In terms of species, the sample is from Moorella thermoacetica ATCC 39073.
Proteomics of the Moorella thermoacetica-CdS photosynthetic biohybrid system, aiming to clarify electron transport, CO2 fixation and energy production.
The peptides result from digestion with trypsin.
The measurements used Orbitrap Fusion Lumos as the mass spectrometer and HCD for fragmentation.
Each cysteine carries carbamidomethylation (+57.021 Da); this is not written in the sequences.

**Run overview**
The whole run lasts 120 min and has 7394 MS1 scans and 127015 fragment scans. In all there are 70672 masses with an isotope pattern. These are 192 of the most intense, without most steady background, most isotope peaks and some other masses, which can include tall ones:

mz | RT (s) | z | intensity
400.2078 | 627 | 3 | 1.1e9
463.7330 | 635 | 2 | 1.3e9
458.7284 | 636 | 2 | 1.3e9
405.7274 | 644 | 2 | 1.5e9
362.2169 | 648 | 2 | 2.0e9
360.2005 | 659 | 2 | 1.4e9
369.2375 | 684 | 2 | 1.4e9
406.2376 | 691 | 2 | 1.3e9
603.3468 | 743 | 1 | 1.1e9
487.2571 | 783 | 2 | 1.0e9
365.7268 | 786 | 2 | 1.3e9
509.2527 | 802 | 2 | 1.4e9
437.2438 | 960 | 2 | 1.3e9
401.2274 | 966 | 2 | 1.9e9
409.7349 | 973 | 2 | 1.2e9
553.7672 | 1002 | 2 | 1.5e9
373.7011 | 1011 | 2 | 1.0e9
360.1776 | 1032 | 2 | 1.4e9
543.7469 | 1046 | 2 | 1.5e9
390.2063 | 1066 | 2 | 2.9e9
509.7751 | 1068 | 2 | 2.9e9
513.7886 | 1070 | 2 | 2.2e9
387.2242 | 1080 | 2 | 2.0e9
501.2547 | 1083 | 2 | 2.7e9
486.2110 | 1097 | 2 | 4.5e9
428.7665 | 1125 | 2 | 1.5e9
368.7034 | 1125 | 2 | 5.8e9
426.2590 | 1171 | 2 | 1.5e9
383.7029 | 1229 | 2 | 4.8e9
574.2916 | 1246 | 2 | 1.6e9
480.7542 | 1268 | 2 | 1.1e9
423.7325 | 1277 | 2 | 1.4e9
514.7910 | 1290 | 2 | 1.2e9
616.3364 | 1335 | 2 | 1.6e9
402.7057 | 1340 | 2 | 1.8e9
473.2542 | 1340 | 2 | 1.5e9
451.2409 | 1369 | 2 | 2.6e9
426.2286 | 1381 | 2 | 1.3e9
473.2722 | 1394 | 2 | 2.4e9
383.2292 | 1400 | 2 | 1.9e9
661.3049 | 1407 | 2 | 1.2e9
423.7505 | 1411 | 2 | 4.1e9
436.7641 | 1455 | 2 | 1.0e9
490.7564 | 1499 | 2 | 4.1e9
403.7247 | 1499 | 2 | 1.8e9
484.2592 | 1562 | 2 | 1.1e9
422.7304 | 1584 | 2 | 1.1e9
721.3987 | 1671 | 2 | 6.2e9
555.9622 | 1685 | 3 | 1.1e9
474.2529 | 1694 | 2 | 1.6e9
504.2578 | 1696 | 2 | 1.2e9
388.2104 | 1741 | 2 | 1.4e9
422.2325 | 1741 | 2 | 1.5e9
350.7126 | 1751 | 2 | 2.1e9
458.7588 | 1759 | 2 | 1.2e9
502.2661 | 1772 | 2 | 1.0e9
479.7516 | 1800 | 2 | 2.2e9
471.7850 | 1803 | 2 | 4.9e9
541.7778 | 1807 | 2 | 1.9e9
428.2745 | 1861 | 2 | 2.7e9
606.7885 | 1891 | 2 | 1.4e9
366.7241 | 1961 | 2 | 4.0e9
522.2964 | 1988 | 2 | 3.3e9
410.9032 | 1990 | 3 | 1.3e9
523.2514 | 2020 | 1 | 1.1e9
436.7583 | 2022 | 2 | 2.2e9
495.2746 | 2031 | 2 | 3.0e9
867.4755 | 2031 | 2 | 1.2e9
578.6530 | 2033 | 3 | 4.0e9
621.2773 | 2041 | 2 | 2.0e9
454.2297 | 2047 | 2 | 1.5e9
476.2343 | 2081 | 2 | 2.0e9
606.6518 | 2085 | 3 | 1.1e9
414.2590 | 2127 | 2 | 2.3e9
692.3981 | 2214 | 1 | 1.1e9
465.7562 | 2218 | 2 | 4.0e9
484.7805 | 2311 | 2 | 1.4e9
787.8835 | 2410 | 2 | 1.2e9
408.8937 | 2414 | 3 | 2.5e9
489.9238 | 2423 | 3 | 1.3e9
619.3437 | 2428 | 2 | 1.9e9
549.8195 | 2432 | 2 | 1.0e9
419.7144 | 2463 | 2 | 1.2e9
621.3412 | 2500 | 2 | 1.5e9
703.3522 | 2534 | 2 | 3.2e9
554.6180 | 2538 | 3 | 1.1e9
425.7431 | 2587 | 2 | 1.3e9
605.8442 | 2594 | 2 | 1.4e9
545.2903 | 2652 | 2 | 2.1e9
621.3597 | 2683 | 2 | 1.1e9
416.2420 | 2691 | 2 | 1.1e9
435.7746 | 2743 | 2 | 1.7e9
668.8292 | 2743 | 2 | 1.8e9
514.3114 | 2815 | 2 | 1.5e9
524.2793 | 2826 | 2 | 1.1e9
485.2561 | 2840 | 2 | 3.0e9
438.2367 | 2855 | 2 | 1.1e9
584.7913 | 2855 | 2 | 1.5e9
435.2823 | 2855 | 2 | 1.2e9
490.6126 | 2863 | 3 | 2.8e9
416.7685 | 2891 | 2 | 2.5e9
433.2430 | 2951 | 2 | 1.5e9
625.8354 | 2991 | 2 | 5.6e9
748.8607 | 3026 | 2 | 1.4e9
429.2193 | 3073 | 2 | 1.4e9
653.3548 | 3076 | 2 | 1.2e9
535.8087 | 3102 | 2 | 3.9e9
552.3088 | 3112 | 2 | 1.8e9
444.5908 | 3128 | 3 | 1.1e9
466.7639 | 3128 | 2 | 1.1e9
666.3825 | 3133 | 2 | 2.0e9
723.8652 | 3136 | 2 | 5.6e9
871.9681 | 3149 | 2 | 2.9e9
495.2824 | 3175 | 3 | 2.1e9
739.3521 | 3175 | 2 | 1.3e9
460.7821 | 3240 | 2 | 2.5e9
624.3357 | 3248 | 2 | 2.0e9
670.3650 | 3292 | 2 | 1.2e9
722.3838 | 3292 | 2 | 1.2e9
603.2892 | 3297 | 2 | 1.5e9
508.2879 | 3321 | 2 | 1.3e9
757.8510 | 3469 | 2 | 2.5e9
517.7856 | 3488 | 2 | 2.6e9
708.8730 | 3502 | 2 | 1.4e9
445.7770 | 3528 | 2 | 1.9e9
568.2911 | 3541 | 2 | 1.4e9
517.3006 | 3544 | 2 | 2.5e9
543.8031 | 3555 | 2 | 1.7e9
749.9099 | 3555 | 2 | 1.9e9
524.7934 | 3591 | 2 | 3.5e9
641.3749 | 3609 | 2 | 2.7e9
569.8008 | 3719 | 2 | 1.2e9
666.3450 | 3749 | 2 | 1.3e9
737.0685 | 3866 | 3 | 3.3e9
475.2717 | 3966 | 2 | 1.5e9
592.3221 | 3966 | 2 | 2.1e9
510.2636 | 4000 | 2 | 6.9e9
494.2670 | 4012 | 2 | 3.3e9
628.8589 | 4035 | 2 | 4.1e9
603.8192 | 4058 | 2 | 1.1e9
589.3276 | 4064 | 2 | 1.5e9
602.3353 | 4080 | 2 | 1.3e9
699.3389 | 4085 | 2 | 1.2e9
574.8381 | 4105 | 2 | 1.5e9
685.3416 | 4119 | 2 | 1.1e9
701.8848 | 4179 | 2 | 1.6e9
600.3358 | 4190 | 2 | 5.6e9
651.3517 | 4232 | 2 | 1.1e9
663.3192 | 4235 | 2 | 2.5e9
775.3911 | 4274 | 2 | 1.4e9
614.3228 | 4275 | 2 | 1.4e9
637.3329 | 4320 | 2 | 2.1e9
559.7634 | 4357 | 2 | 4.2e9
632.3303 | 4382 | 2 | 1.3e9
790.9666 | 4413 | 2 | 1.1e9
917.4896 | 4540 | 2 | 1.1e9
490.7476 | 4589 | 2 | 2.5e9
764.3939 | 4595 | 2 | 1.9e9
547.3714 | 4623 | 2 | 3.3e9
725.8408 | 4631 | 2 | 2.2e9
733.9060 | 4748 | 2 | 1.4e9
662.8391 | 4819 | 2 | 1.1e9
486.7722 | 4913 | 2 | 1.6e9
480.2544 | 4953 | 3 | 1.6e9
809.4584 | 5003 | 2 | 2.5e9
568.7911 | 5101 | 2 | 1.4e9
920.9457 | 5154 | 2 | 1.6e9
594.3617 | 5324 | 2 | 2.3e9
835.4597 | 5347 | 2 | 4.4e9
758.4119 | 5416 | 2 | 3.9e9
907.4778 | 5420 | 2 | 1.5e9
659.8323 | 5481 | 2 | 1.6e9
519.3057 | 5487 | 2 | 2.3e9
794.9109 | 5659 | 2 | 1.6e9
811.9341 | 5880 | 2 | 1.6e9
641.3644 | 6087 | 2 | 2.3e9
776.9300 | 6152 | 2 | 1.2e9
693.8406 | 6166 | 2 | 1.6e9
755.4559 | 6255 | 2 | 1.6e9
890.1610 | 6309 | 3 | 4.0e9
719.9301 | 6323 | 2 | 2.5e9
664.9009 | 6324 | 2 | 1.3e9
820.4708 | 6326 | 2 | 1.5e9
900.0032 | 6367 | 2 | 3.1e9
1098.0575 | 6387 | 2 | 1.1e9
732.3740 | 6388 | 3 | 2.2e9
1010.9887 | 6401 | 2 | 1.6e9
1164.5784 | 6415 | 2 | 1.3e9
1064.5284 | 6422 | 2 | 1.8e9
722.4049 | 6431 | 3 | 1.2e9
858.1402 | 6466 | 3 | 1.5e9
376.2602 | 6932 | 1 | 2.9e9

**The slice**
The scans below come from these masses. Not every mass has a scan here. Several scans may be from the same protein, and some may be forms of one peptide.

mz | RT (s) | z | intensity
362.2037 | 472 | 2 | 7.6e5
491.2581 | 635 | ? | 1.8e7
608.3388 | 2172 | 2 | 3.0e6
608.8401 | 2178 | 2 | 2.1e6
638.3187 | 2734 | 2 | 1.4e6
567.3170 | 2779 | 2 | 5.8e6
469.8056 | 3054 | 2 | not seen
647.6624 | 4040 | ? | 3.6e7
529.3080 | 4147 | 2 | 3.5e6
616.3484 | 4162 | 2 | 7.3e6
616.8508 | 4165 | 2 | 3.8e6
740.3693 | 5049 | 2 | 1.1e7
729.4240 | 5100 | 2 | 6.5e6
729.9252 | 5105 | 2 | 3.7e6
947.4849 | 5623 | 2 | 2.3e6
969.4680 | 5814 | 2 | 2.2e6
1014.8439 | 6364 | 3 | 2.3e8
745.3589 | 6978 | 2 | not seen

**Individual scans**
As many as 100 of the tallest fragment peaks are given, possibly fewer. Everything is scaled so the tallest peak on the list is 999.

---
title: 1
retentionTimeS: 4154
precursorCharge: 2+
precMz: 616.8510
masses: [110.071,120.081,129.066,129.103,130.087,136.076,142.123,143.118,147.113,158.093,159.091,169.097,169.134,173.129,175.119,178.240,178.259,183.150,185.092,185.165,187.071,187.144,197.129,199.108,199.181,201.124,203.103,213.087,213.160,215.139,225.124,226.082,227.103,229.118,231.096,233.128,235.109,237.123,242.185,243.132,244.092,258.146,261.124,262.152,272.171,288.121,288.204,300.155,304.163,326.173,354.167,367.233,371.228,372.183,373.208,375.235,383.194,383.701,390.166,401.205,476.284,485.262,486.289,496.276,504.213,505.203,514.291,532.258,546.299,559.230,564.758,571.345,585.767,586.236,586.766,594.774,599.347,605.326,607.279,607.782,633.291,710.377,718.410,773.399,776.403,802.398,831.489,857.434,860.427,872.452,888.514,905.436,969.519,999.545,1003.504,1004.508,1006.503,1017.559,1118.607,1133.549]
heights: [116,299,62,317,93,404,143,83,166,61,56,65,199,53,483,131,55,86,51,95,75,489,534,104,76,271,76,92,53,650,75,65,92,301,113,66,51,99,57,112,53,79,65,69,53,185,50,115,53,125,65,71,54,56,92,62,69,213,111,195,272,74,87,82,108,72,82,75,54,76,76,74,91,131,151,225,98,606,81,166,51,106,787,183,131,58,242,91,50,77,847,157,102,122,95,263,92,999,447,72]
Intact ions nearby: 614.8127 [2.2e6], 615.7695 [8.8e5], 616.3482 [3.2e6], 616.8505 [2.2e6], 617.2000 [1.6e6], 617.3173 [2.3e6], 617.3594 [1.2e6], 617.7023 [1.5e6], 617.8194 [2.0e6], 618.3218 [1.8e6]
Potential peptides: {"ITEGLIETLSR selected as M+1": "99%"}
From: 5-methyltetrahydrofolate--homocysteine S-methyltransferase (Moth_1318, Q2RIV8)
Assignments:
158.093 → y1-NH3
173.129 → int LS-CO
175.119 → y1
187.071 → int EG
187.144 → a2
197.129 → b2-H2O
201.124 → int LS
203.103 → int TE-CO
213.087 → int TE-H2O
215.139 → b2
225.124 → int IE-H2O
231.096 → int TE
243.132 → int IE
262.152 → y2
288.121 → int TEG
300.155 → int EGL
326.173 → b3-H2O
373.208 → a4
375.235 → y3
383.194 → b4-H2O
401.205 → b4
476.284 → y4
486.289 → a5
496.276 → b5-H2O
514.291 → b5
605.326 → y5
718.410 → y6
831.489 → y7
888.514 → y8
999.545 → y9-H2O
1017.559 → y9
1118.607 → y10

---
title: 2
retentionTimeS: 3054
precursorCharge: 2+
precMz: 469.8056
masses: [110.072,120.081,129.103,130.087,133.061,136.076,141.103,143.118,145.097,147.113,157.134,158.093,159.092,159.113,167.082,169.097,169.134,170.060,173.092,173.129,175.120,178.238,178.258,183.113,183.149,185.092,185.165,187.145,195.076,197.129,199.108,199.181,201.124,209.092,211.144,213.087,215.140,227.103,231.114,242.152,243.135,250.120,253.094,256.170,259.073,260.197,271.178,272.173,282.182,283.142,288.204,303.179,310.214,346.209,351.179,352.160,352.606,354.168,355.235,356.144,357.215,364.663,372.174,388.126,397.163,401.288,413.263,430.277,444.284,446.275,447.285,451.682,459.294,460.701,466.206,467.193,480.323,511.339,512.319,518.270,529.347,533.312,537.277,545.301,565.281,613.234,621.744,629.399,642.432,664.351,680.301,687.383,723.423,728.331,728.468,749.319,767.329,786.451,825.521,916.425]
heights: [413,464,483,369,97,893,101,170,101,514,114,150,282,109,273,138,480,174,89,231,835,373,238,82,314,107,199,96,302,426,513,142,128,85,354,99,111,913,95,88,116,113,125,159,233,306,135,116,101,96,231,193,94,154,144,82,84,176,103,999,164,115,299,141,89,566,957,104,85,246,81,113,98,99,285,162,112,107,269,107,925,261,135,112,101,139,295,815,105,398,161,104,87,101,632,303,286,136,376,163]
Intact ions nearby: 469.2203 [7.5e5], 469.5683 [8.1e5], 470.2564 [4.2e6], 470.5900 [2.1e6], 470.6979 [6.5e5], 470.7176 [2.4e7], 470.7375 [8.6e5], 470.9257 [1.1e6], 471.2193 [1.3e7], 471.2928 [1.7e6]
Potential peptides: {"LPVGLLAQK": "99%"}
From: ABC transporter related protein (Moth_2059, Q2RGT4)
Assignments:
129.103 → y1-H2O
130.087 → y1-NH3
147.113 → y1
183.149 → a2
211.144 → b2
310.214 → b3
346.209 → y3
413.263 → y8^2+
459.294 → y4
480.323 → b5
629.399 → y6
728.468 → y7
825.521 → y8
Probably mixed in: NVHDVDSLQLIR/3 at m/z 470.26, with y1 175.120, y2 288.204, b3 351.179, y3 401.288, b4 466.206, y4 529.347, y5 642.432, b6 680.301, b7 767.329

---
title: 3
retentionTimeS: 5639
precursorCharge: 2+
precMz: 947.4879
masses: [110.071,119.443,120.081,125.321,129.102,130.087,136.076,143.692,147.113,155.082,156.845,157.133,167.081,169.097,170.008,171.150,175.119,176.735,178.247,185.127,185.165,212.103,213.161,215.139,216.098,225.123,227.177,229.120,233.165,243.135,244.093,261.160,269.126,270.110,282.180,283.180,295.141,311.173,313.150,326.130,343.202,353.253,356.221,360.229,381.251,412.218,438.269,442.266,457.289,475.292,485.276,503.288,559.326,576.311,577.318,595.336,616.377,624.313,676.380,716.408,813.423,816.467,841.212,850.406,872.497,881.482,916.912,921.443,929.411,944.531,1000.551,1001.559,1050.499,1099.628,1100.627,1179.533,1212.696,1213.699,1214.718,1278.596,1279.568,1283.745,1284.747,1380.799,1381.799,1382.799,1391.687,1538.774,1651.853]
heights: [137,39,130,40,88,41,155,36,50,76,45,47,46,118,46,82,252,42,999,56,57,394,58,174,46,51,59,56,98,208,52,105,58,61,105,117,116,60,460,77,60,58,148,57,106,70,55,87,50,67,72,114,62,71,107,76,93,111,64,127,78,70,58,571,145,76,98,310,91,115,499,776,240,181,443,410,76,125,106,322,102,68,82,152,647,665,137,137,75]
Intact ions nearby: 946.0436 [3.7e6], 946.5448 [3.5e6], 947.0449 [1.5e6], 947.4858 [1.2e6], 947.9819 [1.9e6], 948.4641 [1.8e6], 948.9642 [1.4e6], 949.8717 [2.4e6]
Potential peptides: {"EIIFLVEEAPEGGYTAR": "99%"}
From: 2-oxoisovalerate dehydrogenase, E1 component beta subunit (Moth_0412, Q2RLE5)
Assignments:
120.081 → immonium F
136.076 → immonium Y
175.119 → y1
215.139 → a2
225.123 → b2-H2O
243.135 → b2
244.093 → int EGG
356.221 → b3
360.229 → int FLV
475.292 → a4
485.276 → b4-H2O
503.288 → b4
616.377 → b5
624.313 → y6
850.406 → y8
921.443 → y9
1050.499 → y10
1179.533 → y11
1278.596 → y12
1391.687 → y13
1538.774 → y14
1651.853 → y15
Probably mixed in: VVPNTPALVGAGVSALAAGAR/2 at m/z 946.04, with y8 716.408, y10 872.497, y13 1099.628, y15 1283.745, y16 1380.799

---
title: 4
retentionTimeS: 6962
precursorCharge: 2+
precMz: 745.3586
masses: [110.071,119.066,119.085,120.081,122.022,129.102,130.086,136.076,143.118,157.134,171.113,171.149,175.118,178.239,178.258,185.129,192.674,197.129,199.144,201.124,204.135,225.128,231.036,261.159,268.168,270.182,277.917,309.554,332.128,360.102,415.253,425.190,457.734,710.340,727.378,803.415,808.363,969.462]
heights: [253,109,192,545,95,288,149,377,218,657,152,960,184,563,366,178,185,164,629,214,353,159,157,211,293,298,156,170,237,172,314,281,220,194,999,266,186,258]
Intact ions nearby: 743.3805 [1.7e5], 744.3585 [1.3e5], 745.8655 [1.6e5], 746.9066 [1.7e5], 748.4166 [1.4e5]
Potential peptides: none found

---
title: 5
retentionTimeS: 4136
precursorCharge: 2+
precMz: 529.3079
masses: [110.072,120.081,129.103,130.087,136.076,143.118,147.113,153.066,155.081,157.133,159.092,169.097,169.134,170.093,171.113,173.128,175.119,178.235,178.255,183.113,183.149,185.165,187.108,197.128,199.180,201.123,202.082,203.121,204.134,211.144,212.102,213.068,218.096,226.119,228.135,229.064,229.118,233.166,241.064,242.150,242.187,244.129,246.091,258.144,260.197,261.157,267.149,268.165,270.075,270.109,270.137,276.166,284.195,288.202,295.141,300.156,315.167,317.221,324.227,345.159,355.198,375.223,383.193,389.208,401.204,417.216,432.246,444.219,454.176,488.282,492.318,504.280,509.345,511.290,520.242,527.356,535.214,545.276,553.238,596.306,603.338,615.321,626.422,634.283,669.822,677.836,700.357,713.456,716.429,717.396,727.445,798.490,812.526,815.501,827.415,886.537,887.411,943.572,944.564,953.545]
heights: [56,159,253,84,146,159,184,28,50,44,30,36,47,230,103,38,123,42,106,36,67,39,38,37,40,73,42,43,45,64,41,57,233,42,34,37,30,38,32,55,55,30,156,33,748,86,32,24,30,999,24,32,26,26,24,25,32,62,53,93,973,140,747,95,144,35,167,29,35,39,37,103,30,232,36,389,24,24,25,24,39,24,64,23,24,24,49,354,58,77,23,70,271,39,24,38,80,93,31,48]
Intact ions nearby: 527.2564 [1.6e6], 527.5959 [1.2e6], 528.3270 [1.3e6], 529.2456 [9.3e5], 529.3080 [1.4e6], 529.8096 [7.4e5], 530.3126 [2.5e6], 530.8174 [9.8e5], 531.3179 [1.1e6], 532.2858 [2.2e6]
Potential peptides: {"NMVSVPLLGK": "99%"}
From: LexA repressor (lexA, Q2RJF5)
Assignments:
129.103 → y1-H2O
130.087 → y1-NH3
147.113 → y1
187.108 → y2-NH3
204.134 → y2
218.096 → a2
229.064 → b2-NH3
246.091 → b2
284.195 → int LLG
317.221 → y3
324.227 → int PLL
345.159 → b3
417.216 → int MVSV
527.356 → y5
626.422 → y6
713.456 → y7
812.526 → y8
943.572 → y9

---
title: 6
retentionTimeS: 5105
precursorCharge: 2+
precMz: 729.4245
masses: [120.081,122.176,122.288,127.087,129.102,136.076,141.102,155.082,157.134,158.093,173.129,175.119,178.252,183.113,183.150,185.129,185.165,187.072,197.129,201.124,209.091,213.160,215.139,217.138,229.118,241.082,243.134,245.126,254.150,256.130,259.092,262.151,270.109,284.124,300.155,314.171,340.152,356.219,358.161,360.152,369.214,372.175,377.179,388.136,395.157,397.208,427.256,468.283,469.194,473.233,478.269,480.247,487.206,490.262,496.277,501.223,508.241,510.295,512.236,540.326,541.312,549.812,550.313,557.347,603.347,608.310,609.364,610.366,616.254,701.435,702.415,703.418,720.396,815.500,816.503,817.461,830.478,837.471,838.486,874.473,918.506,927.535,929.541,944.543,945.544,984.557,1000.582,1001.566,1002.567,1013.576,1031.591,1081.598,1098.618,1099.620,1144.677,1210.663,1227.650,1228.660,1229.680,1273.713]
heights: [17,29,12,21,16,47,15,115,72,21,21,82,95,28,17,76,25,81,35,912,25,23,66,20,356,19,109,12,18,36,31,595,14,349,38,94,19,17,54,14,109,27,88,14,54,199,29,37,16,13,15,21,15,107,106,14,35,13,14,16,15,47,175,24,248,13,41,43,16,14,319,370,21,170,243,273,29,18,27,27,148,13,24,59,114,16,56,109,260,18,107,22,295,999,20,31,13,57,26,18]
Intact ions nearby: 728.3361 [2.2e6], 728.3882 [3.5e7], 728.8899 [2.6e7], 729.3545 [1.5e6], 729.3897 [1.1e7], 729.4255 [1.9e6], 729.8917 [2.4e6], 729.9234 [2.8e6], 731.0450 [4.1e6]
Potential peptides: {"AIEILTPYPALTR": "90%"}
From: LexA repressor (lexA, Q2RJF5)
Assignments:
136.076 → immonium Y
157.134 → a2
158.093 → y1-NH3
175.119 → y1
185.129 → b2
314.171 → b3
427.256 → b4
557.347 → y5
817.461 → y7
918.506 → y8
1013.576 → y9-H2O
1031.591 → y9
1144.677 → y10
1273.713 → y11
Probably mixed in: DLEPGEIVIIDSR/2 at m/z 728.39, with b2 229.118, y2 262.151, b3 358.161, y3 377.179, y4 490.262, b5 512.236, y5 603.347, y6 702.415, y7 815.500, y8 944.543, y9 1001.566, y10 1098.618

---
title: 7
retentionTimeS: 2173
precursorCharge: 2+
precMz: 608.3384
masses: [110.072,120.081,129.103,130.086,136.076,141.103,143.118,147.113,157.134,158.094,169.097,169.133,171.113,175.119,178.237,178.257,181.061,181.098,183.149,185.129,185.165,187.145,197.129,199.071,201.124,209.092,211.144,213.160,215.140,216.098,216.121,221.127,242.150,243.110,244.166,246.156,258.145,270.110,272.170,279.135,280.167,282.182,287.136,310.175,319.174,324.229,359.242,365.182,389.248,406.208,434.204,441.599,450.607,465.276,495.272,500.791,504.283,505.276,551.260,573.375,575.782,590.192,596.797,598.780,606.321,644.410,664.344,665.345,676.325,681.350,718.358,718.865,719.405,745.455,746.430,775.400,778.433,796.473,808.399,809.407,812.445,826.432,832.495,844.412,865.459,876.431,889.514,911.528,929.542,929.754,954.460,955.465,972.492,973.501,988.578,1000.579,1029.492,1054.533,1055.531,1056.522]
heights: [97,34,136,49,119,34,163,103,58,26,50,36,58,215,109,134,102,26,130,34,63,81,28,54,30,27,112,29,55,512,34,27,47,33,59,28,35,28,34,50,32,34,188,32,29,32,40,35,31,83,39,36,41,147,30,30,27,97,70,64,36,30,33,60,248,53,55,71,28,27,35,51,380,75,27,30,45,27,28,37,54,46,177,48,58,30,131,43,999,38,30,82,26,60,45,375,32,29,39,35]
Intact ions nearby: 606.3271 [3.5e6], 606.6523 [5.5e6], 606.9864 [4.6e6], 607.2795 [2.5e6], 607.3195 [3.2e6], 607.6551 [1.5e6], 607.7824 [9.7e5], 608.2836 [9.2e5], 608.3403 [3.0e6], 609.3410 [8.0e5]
Potential peptides: {"SQAPILTVSGSR": "99%"}
From: ABC transporter related protein (Moth_2059, Q2RGT4)
Assignments:
141.103 → int AP-CO
158.094 → y1-NH3
169.097 → int AP
175.119 → y1
183.149 → int PI-CO
187.145 → int LT-CO
197.129 → int LT-H2O
199.071 → b2-NH3
201.124 → int TV
211.144 → int PI
215.140 → int LT
216.098 → b2
270.110 → b3-NH3
282.182 → int API
287.136 → b3
319.174 → y3
324.229 → int PIL
406.208 → y4
465.276 → y9^2+
500.791 → y10^2+
505.276 → y5
606.321 → y6
719.405 → y7
832.495 → y8
911.528 → y9-H2O
929.542 → y9
1000.579 → y10

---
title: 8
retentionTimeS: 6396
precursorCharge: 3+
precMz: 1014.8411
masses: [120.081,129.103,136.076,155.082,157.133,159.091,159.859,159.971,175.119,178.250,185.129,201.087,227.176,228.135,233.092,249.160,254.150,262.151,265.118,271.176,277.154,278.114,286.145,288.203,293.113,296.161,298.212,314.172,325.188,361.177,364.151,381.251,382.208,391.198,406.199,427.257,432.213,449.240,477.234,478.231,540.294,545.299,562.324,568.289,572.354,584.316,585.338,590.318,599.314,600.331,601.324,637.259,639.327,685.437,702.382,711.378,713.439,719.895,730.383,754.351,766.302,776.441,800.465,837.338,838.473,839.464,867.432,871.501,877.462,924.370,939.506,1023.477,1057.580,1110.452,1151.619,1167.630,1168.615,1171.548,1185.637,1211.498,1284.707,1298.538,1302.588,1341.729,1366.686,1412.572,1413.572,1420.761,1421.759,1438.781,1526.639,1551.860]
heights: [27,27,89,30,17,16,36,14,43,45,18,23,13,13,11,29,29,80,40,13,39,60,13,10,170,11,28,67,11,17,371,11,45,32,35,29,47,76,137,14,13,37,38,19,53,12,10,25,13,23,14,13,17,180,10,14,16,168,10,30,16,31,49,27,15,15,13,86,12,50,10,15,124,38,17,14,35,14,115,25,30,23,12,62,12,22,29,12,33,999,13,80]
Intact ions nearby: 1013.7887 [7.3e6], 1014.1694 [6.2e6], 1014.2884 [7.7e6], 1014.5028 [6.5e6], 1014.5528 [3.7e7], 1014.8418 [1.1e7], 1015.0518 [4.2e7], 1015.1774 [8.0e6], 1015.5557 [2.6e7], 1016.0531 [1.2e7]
Potential peptides: none found
Part of the spectrum fits: YEALLPGVQWADIGQVLR/2 at m/z 1014.56, with y1 175.119, y2 288.203, b2 293.113, b3 364.151, b4 477.234, y5 572.354, b5 590.318, y6 685.437, y7 800.465, y8 871.501, y9 1057.580, y10 1185.637, y11 1284.707, y12 1341.729, y13 1438.781, y14 1551.860

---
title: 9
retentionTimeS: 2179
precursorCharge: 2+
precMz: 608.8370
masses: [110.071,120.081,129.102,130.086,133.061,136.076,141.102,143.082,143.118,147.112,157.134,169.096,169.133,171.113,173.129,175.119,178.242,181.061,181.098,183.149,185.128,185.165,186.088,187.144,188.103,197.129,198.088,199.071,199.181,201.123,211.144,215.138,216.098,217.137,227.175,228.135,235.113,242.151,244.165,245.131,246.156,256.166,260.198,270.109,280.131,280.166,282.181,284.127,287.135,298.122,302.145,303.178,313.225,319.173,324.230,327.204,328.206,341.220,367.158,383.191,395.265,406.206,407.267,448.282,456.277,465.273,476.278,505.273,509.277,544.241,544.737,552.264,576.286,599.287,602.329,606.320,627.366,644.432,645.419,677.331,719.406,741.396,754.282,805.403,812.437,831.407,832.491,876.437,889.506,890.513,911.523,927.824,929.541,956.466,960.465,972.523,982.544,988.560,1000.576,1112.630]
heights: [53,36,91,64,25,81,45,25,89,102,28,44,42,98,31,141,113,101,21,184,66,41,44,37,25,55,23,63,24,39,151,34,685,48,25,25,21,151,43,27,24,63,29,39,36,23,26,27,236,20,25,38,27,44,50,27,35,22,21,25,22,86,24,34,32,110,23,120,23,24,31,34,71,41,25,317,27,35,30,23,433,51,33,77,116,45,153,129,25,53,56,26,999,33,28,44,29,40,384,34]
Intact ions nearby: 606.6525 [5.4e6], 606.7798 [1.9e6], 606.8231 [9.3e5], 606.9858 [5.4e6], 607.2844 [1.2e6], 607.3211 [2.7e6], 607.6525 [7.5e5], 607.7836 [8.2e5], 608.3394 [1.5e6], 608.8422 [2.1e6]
Potential peptides: {"SQAPILTVSGSR selected as M+1": "99%"}
From: ABC transporter related protein (Moth_2059, Q2RGT4)
Assignments:
141.102 → int AP-CO
169.096 → int AP
173.129 → int TV-CO
175.119 → y1
183.149 → int PI-CO
187.144 → int LT-CO
188.103 → a2
197.129 → int LT-H2O
198.088 → b2-H2O
199.071 → b2-NH3
199.181 → int IL-CO
201.123 → int TV
211.144 → int PI
215.138 → int LT
216.098 → b2
227.175 → int IL
270.109 → b3-NH3
282.181 → int API
287.135 → b3
302.145 → y3-NH3
319.173 → y3
324.230 → int PIL
367.158 → b4-NH3
395.265 → int APIL
406.206 → y4
465.273 → y9^2+
505.273 → y5
606.320 → y6
719.406 → y7
832.491 → y8
911.523 → y9-H2O
929.541 → y9
1000.576 → y10

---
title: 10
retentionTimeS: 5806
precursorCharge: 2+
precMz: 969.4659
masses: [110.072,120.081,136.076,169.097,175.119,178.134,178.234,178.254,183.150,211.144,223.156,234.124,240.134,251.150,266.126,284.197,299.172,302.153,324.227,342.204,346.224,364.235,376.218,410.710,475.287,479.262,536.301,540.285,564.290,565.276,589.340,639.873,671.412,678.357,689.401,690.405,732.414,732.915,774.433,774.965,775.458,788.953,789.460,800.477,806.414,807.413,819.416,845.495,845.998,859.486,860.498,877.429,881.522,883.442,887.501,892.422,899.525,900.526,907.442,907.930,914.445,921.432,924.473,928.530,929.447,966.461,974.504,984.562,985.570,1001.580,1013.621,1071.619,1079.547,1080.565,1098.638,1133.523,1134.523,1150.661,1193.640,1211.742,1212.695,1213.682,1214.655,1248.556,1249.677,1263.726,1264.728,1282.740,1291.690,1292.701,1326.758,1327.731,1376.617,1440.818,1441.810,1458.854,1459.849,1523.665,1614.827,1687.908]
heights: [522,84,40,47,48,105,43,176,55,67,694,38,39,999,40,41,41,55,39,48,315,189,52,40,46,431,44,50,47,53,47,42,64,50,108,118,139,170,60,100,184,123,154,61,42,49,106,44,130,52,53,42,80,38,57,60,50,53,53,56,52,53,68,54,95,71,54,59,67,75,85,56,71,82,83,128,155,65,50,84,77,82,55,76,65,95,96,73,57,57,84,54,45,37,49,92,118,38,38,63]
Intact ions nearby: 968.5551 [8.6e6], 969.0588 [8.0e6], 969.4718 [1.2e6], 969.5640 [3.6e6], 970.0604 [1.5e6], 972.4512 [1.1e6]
Potential peptides: {"IGMLFQN(deam)PDDQIFNER": "70%", "IGMLFQNPDDQIFNER selected as M+1": "5%", "something else": "25%"}
From: ABC transporter related protein (Moth_2059, Q2RGT4), if the peptide is right
Assignments (first sequence):
120.081 → immonium F
175.119 → y1
302.153 → b3
565.276 → y4
678.357 → y5
806.414 → y6
921.432 → y7
1133.523 → y9
1134.523 → y9 isotope
1248.556 → y10
1376.617 → y11
1523.665 → y12

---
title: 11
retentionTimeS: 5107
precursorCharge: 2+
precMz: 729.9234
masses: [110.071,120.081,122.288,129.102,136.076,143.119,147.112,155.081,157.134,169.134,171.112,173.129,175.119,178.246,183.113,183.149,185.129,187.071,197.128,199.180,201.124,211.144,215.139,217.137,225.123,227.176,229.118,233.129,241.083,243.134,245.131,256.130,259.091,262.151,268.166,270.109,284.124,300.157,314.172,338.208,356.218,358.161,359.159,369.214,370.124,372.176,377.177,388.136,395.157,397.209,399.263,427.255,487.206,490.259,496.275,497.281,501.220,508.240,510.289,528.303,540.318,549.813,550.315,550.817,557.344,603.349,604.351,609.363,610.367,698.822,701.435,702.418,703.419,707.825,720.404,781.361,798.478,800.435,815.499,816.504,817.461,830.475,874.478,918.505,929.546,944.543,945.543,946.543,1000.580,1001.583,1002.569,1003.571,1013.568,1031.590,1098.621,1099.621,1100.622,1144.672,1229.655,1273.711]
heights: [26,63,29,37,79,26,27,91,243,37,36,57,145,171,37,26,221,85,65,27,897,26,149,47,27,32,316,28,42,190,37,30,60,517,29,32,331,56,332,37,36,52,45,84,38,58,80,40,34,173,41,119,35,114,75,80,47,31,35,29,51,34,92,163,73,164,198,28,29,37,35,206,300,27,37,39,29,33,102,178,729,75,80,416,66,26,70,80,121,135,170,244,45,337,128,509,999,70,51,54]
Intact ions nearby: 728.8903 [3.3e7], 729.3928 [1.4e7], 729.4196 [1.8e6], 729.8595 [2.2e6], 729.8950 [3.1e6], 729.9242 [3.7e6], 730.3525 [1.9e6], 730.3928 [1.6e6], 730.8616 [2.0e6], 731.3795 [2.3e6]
Potential peptides: {"AIEILTPYPALTR selected as M+1": "99%"}
From: LexA repressor (lexA, Q2RJF5)
Assignments:
136.076 → immonium Y
157.134 → a2
175.119 → y1
185.129 → b2
314.172 → b3
338.208 → int IEI-H2O
356.218 → int IEI
399.263 → a4
427.255 → b4
540.318 → y5-NH3
557.344 → y5
720.404 → y6
800.435 → y7-NH3
817.461 → y7
918.505 → y8
1031.590 → y9
1144.672 → y10
1273.711 → y11

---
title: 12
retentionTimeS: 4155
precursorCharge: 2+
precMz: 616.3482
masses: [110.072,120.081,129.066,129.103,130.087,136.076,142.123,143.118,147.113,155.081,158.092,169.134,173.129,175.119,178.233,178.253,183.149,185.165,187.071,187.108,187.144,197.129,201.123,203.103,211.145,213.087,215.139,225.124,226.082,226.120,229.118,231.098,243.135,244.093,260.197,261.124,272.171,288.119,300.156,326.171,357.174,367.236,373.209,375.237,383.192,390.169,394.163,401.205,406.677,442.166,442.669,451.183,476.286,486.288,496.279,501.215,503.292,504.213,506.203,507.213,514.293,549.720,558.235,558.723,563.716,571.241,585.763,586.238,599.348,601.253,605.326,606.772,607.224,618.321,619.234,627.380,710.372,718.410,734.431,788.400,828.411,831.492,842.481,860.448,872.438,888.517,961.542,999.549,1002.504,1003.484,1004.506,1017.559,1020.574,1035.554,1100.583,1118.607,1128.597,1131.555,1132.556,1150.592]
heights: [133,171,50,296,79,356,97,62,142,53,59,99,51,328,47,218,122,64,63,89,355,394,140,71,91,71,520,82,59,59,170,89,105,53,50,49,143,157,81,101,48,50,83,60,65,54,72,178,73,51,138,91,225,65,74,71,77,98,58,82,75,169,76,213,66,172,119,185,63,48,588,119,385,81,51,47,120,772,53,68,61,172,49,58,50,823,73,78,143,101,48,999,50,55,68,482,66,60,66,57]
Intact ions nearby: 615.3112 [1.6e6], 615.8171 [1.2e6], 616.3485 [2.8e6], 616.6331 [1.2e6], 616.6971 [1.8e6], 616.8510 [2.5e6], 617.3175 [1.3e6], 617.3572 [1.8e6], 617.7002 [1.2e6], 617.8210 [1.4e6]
Potential peptides: {"ITEGLIETLSR": "99%"}
From: 5-methyltetrahydrofolate--homocysteine S-methyltransferase (Moth_1318, Q2RIV8)
Assignments:
158.092 → y1-NH3
173.129 → int LS-CO
175.119 → y1
187.071 → int EG
187.144 → a2
197.129 → b2-H2O
201.123 → int LS
203.103 → int TE-CO
213.087 → int TE-H2O
215.139 → b2
225.124 → int IE-H2O
231.098 → int TE
243.135 → int IE
288.119 → int TEG
300.156 → int EGL
326.171 → b3-H2O
373.209 → a4
375.237 → y3
383.192 → b4-H2O
401.205 → b4
476.286 → y4
496.279 → b5-H2O
514.293 → b5
605.326 → y5
718.410 → y6
831.492 → y7
888.517 → y8
999.549 → y9-H2O
1017.559 → y9
1118.607 → y10

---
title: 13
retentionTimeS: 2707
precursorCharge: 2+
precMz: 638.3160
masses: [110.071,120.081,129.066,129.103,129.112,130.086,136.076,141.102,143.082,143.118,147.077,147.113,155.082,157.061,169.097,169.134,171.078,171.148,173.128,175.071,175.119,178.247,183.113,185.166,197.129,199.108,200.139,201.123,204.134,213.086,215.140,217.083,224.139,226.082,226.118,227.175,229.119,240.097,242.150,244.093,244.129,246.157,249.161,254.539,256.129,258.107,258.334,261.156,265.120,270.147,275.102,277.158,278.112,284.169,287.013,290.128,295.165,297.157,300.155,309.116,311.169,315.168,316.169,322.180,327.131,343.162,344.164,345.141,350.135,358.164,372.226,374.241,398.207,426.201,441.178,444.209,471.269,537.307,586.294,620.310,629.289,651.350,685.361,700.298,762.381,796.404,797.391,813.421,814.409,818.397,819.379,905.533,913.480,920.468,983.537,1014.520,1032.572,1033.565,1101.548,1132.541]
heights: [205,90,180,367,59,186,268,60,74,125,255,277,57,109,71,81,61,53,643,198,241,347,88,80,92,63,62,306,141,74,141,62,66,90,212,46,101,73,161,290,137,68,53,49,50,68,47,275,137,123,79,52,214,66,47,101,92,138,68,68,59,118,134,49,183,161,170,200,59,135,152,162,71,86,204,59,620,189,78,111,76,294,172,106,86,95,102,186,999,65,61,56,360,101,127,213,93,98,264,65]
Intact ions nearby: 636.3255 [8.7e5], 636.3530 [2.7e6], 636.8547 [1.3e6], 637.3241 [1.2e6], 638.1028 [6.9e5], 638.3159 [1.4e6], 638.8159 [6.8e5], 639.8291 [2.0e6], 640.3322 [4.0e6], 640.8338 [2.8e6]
Potential peptides: {"SSSTVYNYLNK": "99%"}
From: LexA repressor (lexA, Q2RJF5)
Assignments:
129.103 → y1-H2O
130.086 → y1-NH3
136.076 → immonium Y
147.077 → a2
147.113 → y1
157.061 → b2-H2O
175.071 → b2
244.093 → b3-H2O
244.129 → y2-NH3
261.156 → y2
345.141 → b4-H2O
374.241 → y3
441.178 → int YNY
444.209 → b5-H2O
537.307 → y4
651.350 → y5
797.391 → y6-NH3
814.409 → y6
913.480 → y7
1014.520 → y8
1101.548 → y9
Probably mixed in: EYGLQVDPQAR/2 at m/z 638.32, with y1 175.119, y2 246.157, b3 350.135, y4 471.269, y5 586.294, y6 685.361, y7 813.421

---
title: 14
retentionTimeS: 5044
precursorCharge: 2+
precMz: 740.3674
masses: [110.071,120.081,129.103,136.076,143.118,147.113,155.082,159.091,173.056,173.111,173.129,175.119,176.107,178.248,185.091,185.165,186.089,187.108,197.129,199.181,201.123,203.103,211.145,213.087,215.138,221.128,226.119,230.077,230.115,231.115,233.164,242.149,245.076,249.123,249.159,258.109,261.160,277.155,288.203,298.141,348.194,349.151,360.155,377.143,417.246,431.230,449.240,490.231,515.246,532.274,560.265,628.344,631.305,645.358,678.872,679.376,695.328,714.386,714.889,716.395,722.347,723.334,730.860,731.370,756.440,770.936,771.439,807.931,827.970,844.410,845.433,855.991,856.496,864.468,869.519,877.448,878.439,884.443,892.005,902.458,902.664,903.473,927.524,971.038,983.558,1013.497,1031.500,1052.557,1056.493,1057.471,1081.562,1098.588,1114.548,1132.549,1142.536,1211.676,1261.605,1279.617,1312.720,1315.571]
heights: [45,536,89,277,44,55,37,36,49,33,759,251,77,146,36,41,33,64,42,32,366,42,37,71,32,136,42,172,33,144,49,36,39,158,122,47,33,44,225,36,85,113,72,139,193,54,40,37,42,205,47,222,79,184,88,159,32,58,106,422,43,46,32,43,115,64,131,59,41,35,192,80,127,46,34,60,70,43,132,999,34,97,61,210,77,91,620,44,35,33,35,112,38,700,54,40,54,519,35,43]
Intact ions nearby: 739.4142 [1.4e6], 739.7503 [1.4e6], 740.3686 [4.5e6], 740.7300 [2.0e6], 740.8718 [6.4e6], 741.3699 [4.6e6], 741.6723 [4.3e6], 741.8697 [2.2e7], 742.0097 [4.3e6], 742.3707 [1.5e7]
Potential peptides: {"SIFTEGEALDEIR": "99%"}
From: 2-oxoisovalerate dehydrogenase, E1 component beta subunit (Moth_0412, Q2RLE5)
Assignments:
120.081 → immonium F
173.129 → a2
175.119 → y1
201.123 → b2
221.128 → int FT-CO
233.164 → int IF-CO
245.076 → int DE
249.123 → int FT
258.109 → int GEA
261.160 → int IF
288.203 → y2
348.194 → b3
417.246 → y3
431.230 → b4-H2O
449.240 → b4
515.246 → y4-NH3
532.274 → y4
631.305 → y11-H2O^2+
645.358 → y5
716.395 → y6
731.370 → precursor-H2O^2+
845.433 → y7
884.443 → y8-H2O
902.458 → y8
1013.497 → y9-H2O
1031.500 → y9
1114.548 → y10-H2O
1132.549 → y10
1261.605 → y11-H2O
1279.617 → y11

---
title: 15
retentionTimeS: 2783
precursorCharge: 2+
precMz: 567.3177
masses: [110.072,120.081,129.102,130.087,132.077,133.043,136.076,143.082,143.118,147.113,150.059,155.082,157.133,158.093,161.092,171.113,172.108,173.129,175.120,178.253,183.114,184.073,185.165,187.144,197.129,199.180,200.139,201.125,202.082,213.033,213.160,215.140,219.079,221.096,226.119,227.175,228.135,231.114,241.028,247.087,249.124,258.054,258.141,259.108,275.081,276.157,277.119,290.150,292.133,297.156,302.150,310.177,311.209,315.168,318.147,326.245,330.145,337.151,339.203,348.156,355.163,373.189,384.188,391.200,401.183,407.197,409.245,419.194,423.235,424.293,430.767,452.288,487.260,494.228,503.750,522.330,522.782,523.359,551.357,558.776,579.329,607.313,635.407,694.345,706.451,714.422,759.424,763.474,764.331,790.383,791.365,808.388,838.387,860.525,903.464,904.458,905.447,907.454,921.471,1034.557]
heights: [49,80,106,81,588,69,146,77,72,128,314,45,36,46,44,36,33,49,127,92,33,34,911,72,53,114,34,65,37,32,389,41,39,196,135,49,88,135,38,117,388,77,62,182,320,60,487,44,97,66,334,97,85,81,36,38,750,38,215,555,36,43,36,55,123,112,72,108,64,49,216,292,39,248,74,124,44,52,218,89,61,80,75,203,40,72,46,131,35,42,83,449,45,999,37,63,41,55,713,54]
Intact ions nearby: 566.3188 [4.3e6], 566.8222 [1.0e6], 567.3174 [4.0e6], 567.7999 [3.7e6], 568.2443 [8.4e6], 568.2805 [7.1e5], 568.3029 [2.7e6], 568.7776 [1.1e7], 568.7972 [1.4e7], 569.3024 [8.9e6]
Potential peptides: {"VIINSISMEK": "85%", "VLINSISMEK": "15%"}
From: 5-methyltetrahydrofolate--homocysteine S-methyltransferase (Moth_1318, Q2RIV8)
Assignments (first sequence):
129.102 → y1-H2O
130.087 → y1-NH3
147.113 → y1
185.165 → a2
213.160 → b2
276.157 → y2
297.156 → int INS-H2O
315.168 → int INS
326.245 → b3
407.197 → y3
419.194 → int SISM
494.228 → y4
607.313 → y5
694.345 → y6
790.383 → y7-H2O
791.365 → y7-NH3
808.388 → y7
903.464 → y8-H2O
921.471 → y8
1034.557 → y9

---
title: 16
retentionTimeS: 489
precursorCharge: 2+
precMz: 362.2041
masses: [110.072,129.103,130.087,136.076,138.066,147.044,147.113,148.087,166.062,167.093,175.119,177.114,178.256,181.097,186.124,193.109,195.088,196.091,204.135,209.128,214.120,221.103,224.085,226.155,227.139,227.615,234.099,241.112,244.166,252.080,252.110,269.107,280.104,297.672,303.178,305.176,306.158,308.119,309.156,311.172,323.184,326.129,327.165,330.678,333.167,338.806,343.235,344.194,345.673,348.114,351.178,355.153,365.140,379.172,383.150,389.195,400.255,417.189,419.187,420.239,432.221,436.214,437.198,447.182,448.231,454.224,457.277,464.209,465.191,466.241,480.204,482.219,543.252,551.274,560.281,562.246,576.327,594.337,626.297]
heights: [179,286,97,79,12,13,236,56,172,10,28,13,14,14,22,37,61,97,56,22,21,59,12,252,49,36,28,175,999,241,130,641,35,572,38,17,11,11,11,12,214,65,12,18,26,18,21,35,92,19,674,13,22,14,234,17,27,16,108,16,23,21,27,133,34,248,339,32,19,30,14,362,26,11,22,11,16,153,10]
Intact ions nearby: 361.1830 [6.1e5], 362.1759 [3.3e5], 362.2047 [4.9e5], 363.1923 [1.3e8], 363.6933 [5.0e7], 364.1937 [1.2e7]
Potential peptides: unassigned
Part of the spectrum fits: MHGGVPK/2 at m/z 363.19, with y1 147.113, y2 244.166, b2 269.107, b3 326.129, y3 343.235, b4 383.150, y4 400.255, y5 457.277, b5 482.219, y6 594.337

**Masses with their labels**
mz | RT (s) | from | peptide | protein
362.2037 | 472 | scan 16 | not assigned | -
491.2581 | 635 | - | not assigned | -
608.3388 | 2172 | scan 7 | SQAPILTVSGSR | ABC transporter related protein (Q2RGT4)
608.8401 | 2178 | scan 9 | SQAPILTVSGSR selected as M+1 | ABC transporter related protein (Q2RGT4)
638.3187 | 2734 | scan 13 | SSSTVYNYLNK | lexA
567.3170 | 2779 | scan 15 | VIINSISMEK | 5-methyltetrahydrofolate--homocysteine S-methyltransferase (Q2RIV8)
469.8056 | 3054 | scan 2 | LPVGLLAQK | ABC transporter related protein (Q2RGT4)
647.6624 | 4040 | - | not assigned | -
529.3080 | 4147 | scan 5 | NMVSVPLLGK | lexA
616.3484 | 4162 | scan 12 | ITEGLIETLSR | 5-methyltetrahydrofolate--homocysteine S-methyltransferase (Q2RIV8)
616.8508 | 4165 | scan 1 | ITEGLIETLSR selected as M+1 | 5-methyltetrahydrofolate--homocysteine S-methyltransferase (Q2RIV8)
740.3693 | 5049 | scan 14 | SIFTEGEALDEIR | 2-oxoisovalerate dehydrogenase, E1 component beta subunit (Q2RLE5)
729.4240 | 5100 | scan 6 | AIEILTPYPALTR | lexA
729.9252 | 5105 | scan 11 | AIEILTPYPALTR selected as M+1 | lexA
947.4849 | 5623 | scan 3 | EIIFLVEEAPEGGYTAR | 2-oxoisovalerate dehydrogenase, E1 component beta subunit (Q2RLE5)
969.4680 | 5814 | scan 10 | IGMLFQN(deam)PDDQIFNER (uncertain) | ABC transporter related protein (Q2RGT4), if the peptide is right
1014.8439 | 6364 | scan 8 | not assigned | -
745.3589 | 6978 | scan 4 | not assigned | -

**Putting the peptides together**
- Scans 1, 12 and 15: 2 peptides of 5-methyltetrahydrofolate--homocysteine S-methyltransferase (Moth_1318, Q2RIV8). These scans cover residues 94-103 and 140-150 of its 265 residues.
- Scans 2, 7 and 9: 2 peptides of ABC transporter related protein (Moth_2059, Q2RGT4). These scans cover residues 247-258 and 326-334 of its 506 residues. Scan 10 may belong here too.
- Scans 3 and 14: 2 peptides of 2-oxoisovalerate dehydrogenase, E1 component beta subunit (Moth_0412, Q2RLE5). These scans cover residues 4-20 and 25-37 of its 69 residues.
- Scans 5, 6, 11 and 13: 3 peptides of LexA repressor (lexA, Q2RJF5). These scans cover residues 40-50, 66-78 and 81-90 of its 205 residues.